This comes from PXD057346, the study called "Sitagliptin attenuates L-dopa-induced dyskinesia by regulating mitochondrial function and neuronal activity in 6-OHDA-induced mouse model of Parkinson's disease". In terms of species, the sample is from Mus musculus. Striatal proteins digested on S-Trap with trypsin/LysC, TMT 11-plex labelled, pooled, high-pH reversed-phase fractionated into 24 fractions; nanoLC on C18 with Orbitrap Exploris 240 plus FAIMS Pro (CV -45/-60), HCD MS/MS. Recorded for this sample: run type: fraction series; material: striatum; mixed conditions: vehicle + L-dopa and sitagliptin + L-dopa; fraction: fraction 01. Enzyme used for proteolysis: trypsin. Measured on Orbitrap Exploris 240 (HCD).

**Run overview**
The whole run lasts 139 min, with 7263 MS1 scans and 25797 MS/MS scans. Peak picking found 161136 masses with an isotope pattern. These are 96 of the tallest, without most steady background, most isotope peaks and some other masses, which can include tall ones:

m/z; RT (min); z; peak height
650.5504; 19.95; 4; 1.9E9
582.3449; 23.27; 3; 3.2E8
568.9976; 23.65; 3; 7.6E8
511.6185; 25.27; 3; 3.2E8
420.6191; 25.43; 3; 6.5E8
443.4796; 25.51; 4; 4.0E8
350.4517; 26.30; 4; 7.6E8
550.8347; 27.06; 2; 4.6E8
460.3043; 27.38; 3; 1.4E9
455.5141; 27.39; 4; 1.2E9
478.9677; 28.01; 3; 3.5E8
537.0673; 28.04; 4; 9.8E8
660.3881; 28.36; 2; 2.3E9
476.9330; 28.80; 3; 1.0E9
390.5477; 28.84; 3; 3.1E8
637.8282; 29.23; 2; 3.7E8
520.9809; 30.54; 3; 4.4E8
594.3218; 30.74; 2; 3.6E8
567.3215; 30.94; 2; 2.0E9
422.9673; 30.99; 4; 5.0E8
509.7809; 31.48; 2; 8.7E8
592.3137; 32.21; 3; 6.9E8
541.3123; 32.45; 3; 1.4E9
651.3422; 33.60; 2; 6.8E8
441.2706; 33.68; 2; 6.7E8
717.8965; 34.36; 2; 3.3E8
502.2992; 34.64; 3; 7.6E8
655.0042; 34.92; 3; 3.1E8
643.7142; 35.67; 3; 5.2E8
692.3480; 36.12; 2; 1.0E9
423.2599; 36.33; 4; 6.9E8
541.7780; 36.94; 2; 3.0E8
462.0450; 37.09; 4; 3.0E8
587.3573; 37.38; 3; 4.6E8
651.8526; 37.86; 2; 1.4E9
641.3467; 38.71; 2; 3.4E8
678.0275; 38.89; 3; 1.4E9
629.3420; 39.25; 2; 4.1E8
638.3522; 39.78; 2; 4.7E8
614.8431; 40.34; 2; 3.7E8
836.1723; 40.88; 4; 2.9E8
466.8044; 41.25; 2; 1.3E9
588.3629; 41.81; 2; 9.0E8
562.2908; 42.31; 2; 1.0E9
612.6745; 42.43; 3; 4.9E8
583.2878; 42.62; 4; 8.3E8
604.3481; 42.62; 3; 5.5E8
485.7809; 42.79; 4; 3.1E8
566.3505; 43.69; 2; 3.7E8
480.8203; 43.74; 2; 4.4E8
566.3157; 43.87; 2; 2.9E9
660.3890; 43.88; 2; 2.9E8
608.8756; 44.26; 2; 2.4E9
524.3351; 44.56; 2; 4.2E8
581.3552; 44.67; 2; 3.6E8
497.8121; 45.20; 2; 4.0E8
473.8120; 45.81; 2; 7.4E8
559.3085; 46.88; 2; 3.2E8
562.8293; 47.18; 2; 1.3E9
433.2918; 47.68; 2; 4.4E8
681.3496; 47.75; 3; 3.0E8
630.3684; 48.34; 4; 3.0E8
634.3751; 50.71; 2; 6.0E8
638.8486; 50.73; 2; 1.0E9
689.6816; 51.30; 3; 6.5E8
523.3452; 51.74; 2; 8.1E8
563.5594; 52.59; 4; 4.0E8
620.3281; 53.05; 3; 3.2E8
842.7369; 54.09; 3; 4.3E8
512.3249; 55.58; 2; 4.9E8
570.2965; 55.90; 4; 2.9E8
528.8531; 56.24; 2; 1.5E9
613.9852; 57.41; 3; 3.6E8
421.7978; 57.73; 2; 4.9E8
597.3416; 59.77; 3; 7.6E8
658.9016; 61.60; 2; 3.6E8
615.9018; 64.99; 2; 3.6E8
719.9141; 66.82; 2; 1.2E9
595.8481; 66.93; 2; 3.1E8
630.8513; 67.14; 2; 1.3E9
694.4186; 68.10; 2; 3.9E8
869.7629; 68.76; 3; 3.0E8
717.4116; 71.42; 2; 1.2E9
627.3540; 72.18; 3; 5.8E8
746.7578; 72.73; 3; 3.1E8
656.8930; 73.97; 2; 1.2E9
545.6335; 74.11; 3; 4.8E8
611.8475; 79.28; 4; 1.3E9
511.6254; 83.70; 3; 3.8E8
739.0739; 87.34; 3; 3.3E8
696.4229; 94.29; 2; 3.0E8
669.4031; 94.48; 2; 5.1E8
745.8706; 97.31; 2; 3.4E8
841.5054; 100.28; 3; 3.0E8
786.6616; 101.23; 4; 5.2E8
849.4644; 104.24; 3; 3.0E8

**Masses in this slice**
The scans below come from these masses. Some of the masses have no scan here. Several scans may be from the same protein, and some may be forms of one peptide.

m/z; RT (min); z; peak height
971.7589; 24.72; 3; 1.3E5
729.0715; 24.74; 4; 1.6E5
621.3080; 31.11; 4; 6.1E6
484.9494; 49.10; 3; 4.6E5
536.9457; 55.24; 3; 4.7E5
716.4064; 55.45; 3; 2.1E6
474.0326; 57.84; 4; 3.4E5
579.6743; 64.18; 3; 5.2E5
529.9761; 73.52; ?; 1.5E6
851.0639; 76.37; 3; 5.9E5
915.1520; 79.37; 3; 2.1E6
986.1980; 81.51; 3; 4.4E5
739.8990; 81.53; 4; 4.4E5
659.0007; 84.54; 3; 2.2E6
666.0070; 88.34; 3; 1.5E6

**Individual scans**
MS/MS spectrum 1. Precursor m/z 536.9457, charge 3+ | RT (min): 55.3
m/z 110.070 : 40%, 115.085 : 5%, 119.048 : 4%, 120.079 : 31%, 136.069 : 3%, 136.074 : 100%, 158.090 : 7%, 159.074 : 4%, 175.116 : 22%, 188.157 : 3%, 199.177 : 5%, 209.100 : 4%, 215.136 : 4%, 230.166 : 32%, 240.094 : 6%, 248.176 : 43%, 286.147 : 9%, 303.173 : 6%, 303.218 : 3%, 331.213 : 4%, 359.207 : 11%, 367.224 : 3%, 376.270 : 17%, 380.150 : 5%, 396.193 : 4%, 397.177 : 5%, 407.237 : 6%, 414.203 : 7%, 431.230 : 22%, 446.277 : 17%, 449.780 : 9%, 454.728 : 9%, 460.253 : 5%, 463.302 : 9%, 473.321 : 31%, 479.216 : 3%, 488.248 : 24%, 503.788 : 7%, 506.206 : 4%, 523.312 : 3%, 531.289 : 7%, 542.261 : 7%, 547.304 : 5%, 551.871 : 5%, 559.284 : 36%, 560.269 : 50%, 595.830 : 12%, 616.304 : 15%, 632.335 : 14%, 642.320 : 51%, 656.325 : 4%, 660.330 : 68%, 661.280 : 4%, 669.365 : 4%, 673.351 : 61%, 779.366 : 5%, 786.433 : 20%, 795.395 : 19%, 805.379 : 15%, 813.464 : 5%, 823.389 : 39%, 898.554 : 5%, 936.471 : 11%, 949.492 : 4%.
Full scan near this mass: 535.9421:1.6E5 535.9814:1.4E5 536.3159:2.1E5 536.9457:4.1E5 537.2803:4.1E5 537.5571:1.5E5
Peak annotations: 175.12 (y1), 303.17 (y2), 431.23 (y3), 560.27 (y4), 673.35 (y5), 786.43 (y6), 949.49 (y7), 359.21 (b1), 488.25 (b2), 559.28 (b3), 660.33 (b4), 823.39 (b5), 936.47 (b6), 158.09 (y1-NH3), 286.15 (y2-NH3), 414.20 (y3-NH3), 542.26 (y4-H2O), 656.33 (y5-NH3), 642.32 (b4-H2O), 805.38 (b5-H2O), 331.21 (a1), 460.25 (a2), 531.29 (a3), 632.34 (a4), 795.40 (a5), 136.07 (Y immonium), 230.17 (tag ion)
Match: (tmt)-EEATYLLEQQR (prob. 99%)

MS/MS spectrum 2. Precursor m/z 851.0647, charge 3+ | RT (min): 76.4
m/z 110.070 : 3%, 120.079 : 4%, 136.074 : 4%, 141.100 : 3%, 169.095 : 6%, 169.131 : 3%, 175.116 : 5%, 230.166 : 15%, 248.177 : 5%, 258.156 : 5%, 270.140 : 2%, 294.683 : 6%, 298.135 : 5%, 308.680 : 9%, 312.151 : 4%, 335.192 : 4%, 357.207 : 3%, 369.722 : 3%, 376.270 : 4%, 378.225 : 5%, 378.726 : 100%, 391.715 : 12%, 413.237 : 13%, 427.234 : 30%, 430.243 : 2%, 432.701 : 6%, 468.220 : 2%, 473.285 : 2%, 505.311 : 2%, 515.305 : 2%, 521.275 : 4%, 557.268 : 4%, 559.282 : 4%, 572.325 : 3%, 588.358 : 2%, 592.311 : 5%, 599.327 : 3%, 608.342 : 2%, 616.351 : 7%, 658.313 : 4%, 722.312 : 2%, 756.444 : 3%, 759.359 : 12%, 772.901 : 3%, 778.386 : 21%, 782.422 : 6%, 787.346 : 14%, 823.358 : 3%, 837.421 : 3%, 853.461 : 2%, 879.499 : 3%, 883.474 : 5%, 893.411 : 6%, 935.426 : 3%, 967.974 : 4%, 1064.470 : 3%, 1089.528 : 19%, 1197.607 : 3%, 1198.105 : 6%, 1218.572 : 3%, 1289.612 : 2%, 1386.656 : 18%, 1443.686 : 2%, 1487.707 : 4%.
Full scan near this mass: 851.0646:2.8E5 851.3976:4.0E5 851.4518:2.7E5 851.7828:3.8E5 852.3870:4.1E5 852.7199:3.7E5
Peak annotations: 175.12 (y1), 521.28 (y4), 592.31 (y5), 778.39 (y6), 893.41 (y7), 1089.53 (y9), 1218.57 (y10), 1289.61 (y11), 1386.66 (y12), 1487.71 (y13), 515.31 (b2), 258.16 (b2++), 616.35 (b3), 308.68 (b3++), 357.21 (b4++), 432.70 (b5++), 935.43 (b6), 468.22 (b6++), 1064.47 (b7), 599.33 (b3-NH3), 588.36 (a3), 270.14 (int TPA), 298.14 (int PAE), 312.15 (int PVD), 120.08 (F immonium), 230.17 (tag ion)
Match: (tmt)-ERTPC(triox)AETPAEPVDWAFAQR (prob. 90%)

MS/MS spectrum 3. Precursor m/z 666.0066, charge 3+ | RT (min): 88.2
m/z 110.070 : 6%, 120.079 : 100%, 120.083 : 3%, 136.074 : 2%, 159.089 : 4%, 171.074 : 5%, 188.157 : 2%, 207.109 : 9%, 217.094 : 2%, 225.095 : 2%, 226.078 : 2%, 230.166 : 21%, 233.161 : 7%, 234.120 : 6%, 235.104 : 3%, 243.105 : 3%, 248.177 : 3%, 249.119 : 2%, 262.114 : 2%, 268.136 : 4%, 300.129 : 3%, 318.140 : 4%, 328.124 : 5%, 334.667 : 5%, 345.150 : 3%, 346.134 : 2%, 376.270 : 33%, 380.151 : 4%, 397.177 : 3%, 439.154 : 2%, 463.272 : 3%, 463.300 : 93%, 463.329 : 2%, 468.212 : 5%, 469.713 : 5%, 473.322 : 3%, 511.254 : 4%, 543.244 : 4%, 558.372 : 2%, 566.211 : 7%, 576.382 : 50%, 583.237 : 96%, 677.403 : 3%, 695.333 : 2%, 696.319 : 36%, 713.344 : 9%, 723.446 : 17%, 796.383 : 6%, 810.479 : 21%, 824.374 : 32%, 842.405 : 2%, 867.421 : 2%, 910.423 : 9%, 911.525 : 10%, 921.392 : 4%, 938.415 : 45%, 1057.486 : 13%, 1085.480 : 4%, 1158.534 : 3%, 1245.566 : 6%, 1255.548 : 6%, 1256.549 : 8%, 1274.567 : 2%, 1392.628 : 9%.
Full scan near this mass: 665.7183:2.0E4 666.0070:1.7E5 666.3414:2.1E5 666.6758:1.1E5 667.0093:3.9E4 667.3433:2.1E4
Peak annotations: no assignments
Match: no peptide assigned

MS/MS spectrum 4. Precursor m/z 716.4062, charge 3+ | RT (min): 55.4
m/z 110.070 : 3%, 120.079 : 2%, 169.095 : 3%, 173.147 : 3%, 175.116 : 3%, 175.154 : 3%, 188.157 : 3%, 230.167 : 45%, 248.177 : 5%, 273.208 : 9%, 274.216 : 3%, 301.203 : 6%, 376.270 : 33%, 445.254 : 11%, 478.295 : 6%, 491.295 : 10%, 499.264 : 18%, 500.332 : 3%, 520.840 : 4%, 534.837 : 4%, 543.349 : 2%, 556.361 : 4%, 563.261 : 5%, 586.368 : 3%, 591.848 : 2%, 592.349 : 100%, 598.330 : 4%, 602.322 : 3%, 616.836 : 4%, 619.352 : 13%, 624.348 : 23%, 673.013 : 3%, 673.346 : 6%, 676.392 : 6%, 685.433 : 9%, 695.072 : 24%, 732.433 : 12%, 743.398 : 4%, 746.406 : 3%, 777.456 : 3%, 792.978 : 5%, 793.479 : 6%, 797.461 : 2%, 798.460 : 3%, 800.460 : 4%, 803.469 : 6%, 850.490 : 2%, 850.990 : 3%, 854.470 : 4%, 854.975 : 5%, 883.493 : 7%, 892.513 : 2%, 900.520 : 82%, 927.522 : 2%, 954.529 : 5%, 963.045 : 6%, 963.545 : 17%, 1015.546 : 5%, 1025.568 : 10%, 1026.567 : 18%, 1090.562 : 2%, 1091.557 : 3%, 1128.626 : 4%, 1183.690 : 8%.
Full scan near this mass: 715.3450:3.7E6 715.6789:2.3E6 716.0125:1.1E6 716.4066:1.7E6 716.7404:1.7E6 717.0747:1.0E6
Peak annotations: 376.27 (y1), 491.30 (y2), 619.35 (y3), 732.43 (y4), 803.47 (y5), 900.52 (y6), 1015.55 (y7), 1128.63 (y8), 792.98 (y10++), 850.49 (y11++), 301.20 (b1), 563.26 (b3), 624.35 (b7++), 602.32 (y3-NH3), 883.49 (y6-NH3), 499.26 (b3-CH4SO), 598.33 (b4-CH4SO), 1183.69 (b7-CH4SO), 273.21 (a1), 695.07 (precursor-CH4SO+++), 586.37 (int K(tmt)LD), 685.43 (int DVK(tmt)L), 230.17 (tag ion), 793.48 (y10++ iso1), 850.99 (y11++ iso1)
Match: (tmt)-AM(ox)DVK(tmt)LDPALQDK(tmt) (prob. 99%)

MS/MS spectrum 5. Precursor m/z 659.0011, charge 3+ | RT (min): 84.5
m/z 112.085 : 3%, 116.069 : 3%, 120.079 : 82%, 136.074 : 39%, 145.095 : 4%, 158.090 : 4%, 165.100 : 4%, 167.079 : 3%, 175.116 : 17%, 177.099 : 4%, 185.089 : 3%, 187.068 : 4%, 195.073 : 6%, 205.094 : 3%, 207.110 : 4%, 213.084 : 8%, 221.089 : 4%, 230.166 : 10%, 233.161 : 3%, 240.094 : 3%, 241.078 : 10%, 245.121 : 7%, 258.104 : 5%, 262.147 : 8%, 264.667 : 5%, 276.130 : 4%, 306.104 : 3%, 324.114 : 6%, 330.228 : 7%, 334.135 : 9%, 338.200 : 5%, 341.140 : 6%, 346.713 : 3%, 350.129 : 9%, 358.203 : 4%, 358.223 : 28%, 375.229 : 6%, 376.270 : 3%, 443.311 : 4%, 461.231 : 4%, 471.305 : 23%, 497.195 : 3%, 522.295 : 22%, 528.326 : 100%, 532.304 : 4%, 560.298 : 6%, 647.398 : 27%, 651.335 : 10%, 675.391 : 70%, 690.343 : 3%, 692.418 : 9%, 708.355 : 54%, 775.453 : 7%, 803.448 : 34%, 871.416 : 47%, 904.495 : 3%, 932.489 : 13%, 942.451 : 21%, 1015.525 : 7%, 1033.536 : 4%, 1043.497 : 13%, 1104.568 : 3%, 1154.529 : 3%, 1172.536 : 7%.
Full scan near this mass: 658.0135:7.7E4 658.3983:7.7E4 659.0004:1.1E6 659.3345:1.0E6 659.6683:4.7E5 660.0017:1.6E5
Peak annotations: 175.12 (y1), 262.15 (y2), 375.23 (y3), 522.30 (y4), 651.34 (y5), 708.36 (y6), 871.42 (y7), 942.45 (y8), 1043.50 (y9), 1172.54 (y10), 358.22 (b1), 471.31 (b2), 528.33 (b3), 675.39 (b4), 803.45 (b5), 932.49 (b6), 1033.54 (b7), 1104.57 (b8), 158.09 (y1-NH3), 245.12 (y2-NH3), 358.20 (y3-NH3), 690.34 (y6-H2O), 1154.53 (y10-H2O), 1015.53 (b7-H2O), 330.23 (a1), 443.31 (a2), 647.40 (a4), 775.45 (a5), 904.50 (a6), 177.10 (int GF-CO), 187.07 (int GE), 205.09 (int GF), 221.09 (int YG), 240.09 (int QE-H2O), 258.10 (int QE), 276.13 (int FQ), 334.14 (int GEF), 350.13 (int YGE), 497.20 (int YGEF), 112.09 (R-NH3 immonium), 120.08 (F immonium), 136.07 (Y immonium), 230.17 (tag ion)
Match: (tmt)-QLGFQETAYGEFLSR (prob. 99%)

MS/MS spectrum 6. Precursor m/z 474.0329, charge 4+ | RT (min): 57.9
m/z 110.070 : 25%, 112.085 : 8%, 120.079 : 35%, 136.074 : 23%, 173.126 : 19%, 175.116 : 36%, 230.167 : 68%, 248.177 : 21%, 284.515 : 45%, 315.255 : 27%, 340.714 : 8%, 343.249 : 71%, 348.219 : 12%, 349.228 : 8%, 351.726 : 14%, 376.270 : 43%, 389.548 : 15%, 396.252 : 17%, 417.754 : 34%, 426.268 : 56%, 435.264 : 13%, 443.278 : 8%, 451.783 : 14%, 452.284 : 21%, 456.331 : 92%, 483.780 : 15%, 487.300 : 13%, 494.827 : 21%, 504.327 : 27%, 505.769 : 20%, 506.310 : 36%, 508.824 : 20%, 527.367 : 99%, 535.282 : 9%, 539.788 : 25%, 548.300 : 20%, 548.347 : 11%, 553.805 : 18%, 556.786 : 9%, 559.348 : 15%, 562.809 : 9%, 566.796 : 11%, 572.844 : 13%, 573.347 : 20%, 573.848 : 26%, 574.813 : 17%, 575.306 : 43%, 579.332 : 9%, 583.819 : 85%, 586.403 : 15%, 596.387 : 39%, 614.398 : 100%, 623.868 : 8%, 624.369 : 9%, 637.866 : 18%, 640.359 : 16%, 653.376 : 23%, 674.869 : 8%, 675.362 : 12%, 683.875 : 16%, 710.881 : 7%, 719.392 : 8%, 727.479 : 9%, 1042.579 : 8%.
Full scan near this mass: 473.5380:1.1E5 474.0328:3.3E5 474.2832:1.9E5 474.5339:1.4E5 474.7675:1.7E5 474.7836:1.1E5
Peak annotations: 175.12 (y1), 426.27 (y4++), 284.52 (y4+++), 483.78 (y5++), 548.30 (y6++), 583.82 (y7++), 389.55 (y7+++), 640.36 (y8++), 683.88 (y9++), 719.39 (y10++), 343.25 (b1), 456.33 (b2), 527.37 (b3), 614.40 (b4), 727.48 (b5), 1042.58 (b8), 417.75 (y4-NH3++), 539.79 (y6-NH3++), 574.81 (y7-H2O++), 575.31 (y7-NH3++), 674.87 (y9-H2O++), 675.36 (y9-NH3++), 710.88 (y10-NH3++), 596.39 (b4-H2O), 315.26 (a1), 586.40 (a4), 112.09 (R-NH3 immonium), 136.07 (Y immonium), 230.17 (tag ion)
Match: (tmt)-LLASIAEDYRK(tmt)R (prob. 99%)

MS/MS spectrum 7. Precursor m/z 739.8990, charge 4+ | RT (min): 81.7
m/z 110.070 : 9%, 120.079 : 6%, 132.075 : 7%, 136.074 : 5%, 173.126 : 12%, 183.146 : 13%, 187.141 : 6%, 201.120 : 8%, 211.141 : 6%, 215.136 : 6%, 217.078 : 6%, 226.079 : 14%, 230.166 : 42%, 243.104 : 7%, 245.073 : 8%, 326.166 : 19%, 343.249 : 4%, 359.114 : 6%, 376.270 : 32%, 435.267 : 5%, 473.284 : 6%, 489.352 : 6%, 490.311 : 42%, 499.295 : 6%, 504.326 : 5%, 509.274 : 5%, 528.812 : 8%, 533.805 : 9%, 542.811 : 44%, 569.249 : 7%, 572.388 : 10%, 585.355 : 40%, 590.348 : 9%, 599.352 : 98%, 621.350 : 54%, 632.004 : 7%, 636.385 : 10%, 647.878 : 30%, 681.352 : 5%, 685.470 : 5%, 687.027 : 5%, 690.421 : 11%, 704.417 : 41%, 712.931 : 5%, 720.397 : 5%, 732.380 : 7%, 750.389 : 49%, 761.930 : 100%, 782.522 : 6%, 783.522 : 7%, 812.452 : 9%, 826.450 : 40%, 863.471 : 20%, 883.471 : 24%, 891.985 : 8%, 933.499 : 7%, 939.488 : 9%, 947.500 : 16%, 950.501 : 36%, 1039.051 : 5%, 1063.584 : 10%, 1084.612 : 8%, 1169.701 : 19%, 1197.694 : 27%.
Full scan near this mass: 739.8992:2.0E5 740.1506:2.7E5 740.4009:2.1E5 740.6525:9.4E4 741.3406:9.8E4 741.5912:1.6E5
Peak annotations: 376.27 (y1), 490.31 (y2), 621.35 (y3), 750.39 (y4), 863.47 (y5), 950.50 (y6), 1063.58 (y7), 343.25 (b1), 435.27 (b5++), 499.30 (b6++), 1084.61 (b7), 542.81 (b7++), 1197.69 (b8), 599.35 (b8++), 647.88 (b9++), 704.42 (b10++), 761.93 (b11++), 826.45 (b12++), 883.47 (b13++), 947.50 (b14++), 473.28 (y2-NH3), 732.38 (y4-H2O), 533.81 (b7-H2O++), 590.35 (b8-H2O++), 1039.05 (b16-NH3++), 1169.70 (a8), 173.13 (int SL-CO), 183.15 (int LP-CO), 201.12 (int SL), 211.14 (int LP), 217.08 (int DE-CO), 243.10 (int NQ), 245.07 (int DE), 326.17 (int PID), 359.11 (int DEN), 569.25 (int PIDEN), 230.17 (tag ion)
Match: (tmt)-LIRQEQSLPIDENQLSLEMNK(tmt) (prob. 99%)

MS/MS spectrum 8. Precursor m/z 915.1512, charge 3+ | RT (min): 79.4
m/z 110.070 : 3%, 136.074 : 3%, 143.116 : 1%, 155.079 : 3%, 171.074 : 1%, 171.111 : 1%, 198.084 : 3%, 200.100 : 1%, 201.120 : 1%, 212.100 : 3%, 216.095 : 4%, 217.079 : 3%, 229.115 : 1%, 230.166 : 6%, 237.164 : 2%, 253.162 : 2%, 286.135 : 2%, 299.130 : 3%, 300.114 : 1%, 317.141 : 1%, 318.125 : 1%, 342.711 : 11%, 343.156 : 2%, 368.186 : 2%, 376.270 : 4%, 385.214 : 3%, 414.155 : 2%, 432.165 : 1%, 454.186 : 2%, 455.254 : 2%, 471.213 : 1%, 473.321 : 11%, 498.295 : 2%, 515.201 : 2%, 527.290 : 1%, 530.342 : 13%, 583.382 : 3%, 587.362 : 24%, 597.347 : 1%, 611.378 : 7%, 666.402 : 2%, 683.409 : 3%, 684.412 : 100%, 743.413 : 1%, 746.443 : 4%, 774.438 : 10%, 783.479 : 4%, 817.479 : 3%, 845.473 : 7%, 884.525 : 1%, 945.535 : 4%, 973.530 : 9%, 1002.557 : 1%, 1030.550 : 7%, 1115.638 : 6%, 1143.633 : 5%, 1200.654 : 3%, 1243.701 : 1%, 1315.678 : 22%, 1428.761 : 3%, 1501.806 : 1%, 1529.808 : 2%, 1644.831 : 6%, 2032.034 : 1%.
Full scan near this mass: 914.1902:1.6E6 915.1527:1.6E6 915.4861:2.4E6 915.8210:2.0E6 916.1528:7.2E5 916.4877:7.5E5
Peak annotations: 376.27 (y1), 473.32 (y2), 237.16 (y2++), 530.34 (y3), 587.36 (y4), 684.41 (y5), 342.71 (y5++), 783.48 (y6), 884.53 (y7), 385.21 (b3), 498.30 (b4), 611.38 (b5), 774.44 (b6), 845.47 (b7), 973.53 (b8), 1030.55 (b9), 1143.63 (b10), 1200.65 (b11), 1315.68 (b12), 1428.76 (b13), 1529.81 (b14), 1644.83 (b15), 253.16 (b2-NH3), 368.19 (b3-NH3), 583.38 (a5), 746.44 (a6), 817.48 (a7), 945.54 (a8), 1002.56 (a9), 1115.64 (a10), 1501.81 (a14), 143.12 (int GL-CO), 155.08 (int PG), 171.11 (int GL), 198.08 (int TN-H2O), 200.10 (int AQ), 201.12 (int TV), 212.10 (int PGG), 216.10 (int TN), 217.08 (int TD), 229.12 (int DL), 286.14 (int LGD), 299.13 (int TNT-H2O), 300.11 (int TDT-H2O), 317.14 (int TNT), 318.13 (int TDT), 343.16 (int GLGD), 432.17 (int TDTN), 136.07 (Y immonium), 230.17 (tag ion)
Match: LRDLLYAQGLGDITDTNTVPGGPK(tmt) (prob. 99%)

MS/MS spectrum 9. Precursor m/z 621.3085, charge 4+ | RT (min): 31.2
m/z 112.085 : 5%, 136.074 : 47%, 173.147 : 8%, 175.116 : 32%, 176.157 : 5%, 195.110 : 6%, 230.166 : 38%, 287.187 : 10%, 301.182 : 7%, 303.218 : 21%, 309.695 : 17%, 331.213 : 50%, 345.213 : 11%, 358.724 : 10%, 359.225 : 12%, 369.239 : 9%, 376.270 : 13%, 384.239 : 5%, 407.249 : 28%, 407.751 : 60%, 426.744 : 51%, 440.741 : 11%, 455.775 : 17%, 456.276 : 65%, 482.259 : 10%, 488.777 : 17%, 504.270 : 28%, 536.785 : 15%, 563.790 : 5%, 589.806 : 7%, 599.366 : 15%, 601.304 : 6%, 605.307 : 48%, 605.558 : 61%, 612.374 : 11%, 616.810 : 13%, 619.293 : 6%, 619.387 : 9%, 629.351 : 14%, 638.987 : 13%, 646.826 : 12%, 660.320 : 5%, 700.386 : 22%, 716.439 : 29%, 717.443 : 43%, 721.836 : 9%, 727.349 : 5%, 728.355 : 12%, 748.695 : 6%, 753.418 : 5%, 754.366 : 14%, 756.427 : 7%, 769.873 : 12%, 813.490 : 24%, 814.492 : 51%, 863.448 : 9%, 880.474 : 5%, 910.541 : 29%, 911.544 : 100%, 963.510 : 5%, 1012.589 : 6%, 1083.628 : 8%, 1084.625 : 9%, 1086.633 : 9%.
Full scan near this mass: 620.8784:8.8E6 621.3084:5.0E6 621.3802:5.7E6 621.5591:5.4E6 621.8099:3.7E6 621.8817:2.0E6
Peak annotations: 175.12 (y1), 504.27 (y4), 619.29 (y5), 488.78 (y6++), 589.81 (y8++), 646.83 (y9++), 728.36 (y10++), 880.47 (b5), 440.74 (b5++), 660.32 (b12+++), 629.35 (b3-NH3), 700.39 (b4-NH3), 863.45 (b5-NH3), 963.51 (b6-CH4SO), 605.31 (precursor-CH4SO++++), 616.81 (precursor-H2O++++), 112.09 (R-NH3 immonium), 136.07 (Y immonium), 230.17 (tag ion), 605.56 (precursor-CH4SO++++ iso1)
Match: (tmt)-RPYAYM(ox)YNSDK(tmt)DTVER (prob. 99%)
Looks chimeric with: (tmt)-TPPPGSVK(tmt) (2+, m/z 620.88): 376.27 (y1), 619.39 (y4), 716.44 (y5), 813.49 (y6), 910.54 (y7)

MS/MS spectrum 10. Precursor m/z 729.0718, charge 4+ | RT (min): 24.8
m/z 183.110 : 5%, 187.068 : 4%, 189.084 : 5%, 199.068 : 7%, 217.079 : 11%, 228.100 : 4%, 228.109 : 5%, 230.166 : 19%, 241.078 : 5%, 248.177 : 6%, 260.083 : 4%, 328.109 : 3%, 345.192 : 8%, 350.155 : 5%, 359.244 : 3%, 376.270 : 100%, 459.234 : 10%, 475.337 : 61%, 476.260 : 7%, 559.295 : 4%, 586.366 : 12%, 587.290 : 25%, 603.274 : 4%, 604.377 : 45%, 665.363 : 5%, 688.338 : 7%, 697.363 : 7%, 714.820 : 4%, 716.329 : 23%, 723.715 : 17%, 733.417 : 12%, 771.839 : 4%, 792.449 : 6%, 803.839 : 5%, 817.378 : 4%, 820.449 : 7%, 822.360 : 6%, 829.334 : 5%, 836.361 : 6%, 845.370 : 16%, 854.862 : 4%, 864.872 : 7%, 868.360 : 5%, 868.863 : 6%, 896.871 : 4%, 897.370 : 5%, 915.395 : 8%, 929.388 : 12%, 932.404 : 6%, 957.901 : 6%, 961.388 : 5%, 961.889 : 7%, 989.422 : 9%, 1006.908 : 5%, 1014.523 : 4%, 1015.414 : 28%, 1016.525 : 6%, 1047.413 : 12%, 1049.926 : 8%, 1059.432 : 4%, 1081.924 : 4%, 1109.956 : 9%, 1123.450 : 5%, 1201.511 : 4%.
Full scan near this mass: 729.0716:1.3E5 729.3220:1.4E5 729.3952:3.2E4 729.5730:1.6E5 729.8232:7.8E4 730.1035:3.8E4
Peak annotations: 376.27 (y1), 475.34 (y2), 604.38 (y3), 733.42 (y4), 820.45 (y5), 345.19 (b1), 459.23 (b2), 587.29 (b3), 716.33 (b4), 845.37 (b5), 932.40 (b6), 989.42 (b7), 803.84 (b12++), 868.36 (b13++), 896.87 (b14++), 961.39 (b15++), 1047.41 (b17++), 359.24 (y1-NH3), 586.37 (y3-H2O), 1081.92 (b18-H2O++), 559.30 (a3), 688.34 (a4), 817.38 (a5), 187.07 (int EG), 189.08 (int ES-CO), 199.07 (int ES-H2O), 217.08 (int ES), 260.08 (int GDS), 230.17 (tag ion), 868.86 (b13++ iso1), 897.37 (b14++ iso1), 961.89 (b15++ iso1)
Match: (tmt)-DNQEESGM(ox)EARNEGEGDSEEVK(tmt) (prob. 99%)

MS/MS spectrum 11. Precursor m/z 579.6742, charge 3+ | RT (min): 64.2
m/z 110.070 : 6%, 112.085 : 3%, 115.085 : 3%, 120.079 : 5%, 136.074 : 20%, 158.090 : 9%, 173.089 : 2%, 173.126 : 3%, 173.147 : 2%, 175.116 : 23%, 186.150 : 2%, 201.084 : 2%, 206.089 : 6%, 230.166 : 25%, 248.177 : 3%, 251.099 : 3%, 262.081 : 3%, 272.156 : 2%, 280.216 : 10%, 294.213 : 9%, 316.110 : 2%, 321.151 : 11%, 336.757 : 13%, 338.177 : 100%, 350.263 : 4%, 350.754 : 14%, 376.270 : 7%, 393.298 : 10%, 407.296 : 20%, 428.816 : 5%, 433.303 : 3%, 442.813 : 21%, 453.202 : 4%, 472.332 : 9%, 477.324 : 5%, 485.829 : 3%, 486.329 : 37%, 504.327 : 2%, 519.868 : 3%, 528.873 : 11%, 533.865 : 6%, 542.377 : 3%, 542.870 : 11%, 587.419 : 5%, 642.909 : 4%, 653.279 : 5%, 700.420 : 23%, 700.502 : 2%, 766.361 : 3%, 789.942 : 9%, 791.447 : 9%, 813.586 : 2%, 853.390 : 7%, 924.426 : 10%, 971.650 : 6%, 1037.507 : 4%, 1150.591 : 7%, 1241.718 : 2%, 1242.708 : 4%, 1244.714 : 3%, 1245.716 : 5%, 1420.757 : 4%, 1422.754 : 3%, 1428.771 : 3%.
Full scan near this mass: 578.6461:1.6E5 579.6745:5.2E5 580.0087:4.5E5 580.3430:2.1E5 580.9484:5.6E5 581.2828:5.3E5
Peak annotations: 175.12 (y1), 338.18 (y2), 453.20 (y3), 653.28 (y5), 766.36 (y6), 853.39 (y7), 924.43 (y8), 1037.51 (y9), 1150.59 (y10), 587.42 (b1), 294.21 (b1++), 700.50 (b2), 350.75 (b2++), 813.59 (b3), 407.30 (b3++), 442.81 (b4++), 971.65 (b5), 486.33 (b5++), 542.87 (b6++), 642.91 (b8++), 700.42 (b9++), 158.09 (y1-NH3), 321.15 (y2-NH3), 477.32 (b5-H2O++), 533.87 (b6-H2O++), 173.09 (int AE-CO), 201.08 (int AE), 272.16 (int LAS), 316.11 (int AED), 112.09 (R-NH3 immonium), 136.07 (Y immonium), 230.17 (tag ion)
Match: (tmt)-K(tmt)LLASIAEDYR (prob. 99%)

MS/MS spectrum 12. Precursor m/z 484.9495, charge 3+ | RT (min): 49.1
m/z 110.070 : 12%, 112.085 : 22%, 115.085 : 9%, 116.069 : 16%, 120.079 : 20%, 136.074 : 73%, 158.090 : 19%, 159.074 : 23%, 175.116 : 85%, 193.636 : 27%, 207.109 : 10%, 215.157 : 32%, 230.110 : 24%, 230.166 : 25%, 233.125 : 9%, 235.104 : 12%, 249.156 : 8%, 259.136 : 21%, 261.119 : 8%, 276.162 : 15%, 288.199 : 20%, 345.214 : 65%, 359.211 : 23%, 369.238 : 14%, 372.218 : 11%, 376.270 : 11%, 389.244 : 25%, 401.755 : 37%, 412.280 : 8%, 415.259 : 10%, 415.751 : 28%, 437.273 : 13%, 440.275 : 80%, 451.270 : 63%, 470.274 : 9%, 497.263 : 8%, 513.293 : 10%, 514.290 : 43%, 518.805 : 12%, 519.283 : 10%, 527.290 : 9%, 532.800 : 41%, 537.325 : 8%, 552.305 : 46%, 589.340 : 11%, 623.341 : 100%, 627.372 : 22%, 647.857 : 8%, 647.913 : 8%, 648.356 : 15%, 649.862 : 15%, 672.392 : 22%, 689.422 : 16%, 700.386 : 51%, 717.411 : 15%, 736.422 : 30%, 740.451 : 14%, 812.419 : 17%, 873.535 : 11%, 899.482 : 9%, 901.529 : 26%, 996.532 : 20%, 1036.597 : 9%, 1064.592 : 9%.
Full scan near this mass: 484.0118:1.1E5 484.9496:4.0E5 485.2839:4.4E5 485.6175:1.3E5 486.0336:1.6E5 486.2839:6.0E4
Peak annotations: 175.12 (y1), 276.16 (y2), 389.24 (y3), 552.31 (y4), 623.34 (y5), 736.42 (y6), 899.48 (y7), 996.53 (y8), 193.64 (b1++), 717.41 (b4), 359.21 (b4++), 415.75 (b5++), 901.53 (b6), 451.27 (b6++), 1064.59 (b7), 532.80 (b7++), 589.34 (b8++), 158.09 (y1-NH3), 259.14 (y2-NH3), 372.22 (y3-NH3), 440.28 (b2-NH3), 537.33 (b3-NH3), 700.39 (b4-NH3), 689.42 (a4), 873.54 (a6), 1036.60 (a7), 207.11 (int AY-CO), 233.13 (int PY-CO), 235.10 (int AY), 261.12 (int PY), 112.09 (R-NH3 immonium), 136.07 (Y immonium), 230.17 (tag ion)
Match: (tmt)-RAPYIAYLTR (prob. 99%)

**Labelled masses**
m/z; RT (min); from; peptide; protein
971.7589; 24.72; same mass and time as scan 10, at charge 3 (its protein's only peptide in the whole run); (tmt)-DNQEESGM(ox)EARNEGEGDSEEVK(tmt); Zmpste24 (rests on one peptide)
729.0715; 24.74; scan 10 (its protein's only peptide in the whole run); (tmt)-DNQEESGM(ox)EARNEGEGDSEEVK(tmt); Zmpste24 (rests on one peptide)
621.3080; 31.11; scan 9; (tmt)-RPYAYM(ox)YNSDK(tmt)DTVER; Kif1a
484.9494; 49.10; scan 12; (tmt)-RAPYIAYLTR; Gapvd1
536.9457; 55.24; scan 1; (tmt)-EEATYLLEQQR; Kif1a
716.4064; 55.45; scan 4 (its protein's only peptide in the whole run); (tmt)-AM(ox)DVK(tmt)LDPALQDK(tmt); Glg1 (rests on one peptide)
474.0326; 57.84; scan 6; (tmt)-LLASIAEDYRK(tmt)R; Gapvd1
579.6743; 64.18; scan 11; (tmt)-K(tmt)LLASIAEDYR; Gapvd1
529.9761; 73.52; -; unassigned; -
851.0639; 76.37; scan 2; (tmt)-ERTPC(triox)AETPAEPVDWAFAQR; Kif1a
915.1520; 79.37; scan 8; LRDLLYAQGLGDITDTNTVPGGPK(tmt); a variant or close relative of Kif1a
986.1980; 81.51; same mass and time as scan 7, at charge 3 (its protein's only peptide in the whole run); (tmt)-LIRQEQSLPIDENQLSLEMNK(tmt); Mme (rests on one peptide)
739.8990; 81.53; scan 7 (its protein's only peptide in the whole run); (tmt)-LIRQEQSLPIDENQLSLEMNK(tmt); Mme (rests on one peptide)
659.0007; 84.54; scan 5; (tmt)-QLGFQETAYGEFLSR; Gapvd1
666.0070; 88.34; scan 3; unassigned; -

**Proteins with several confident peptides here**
- Scans 1, 2, 8 and 9: 4 peptides of Kinesin-like protein KIF1A (Kif1a, P33173) or of its close relatives.
- Scans 5, 6, 11 and 12: 4 peptides of GTPase-activating protein and VPS9 domain-containing protein 1 (Gapvd1, Q6PAR5). These scans cover residues 88-102 and 1178-1199 of its 1458 residues.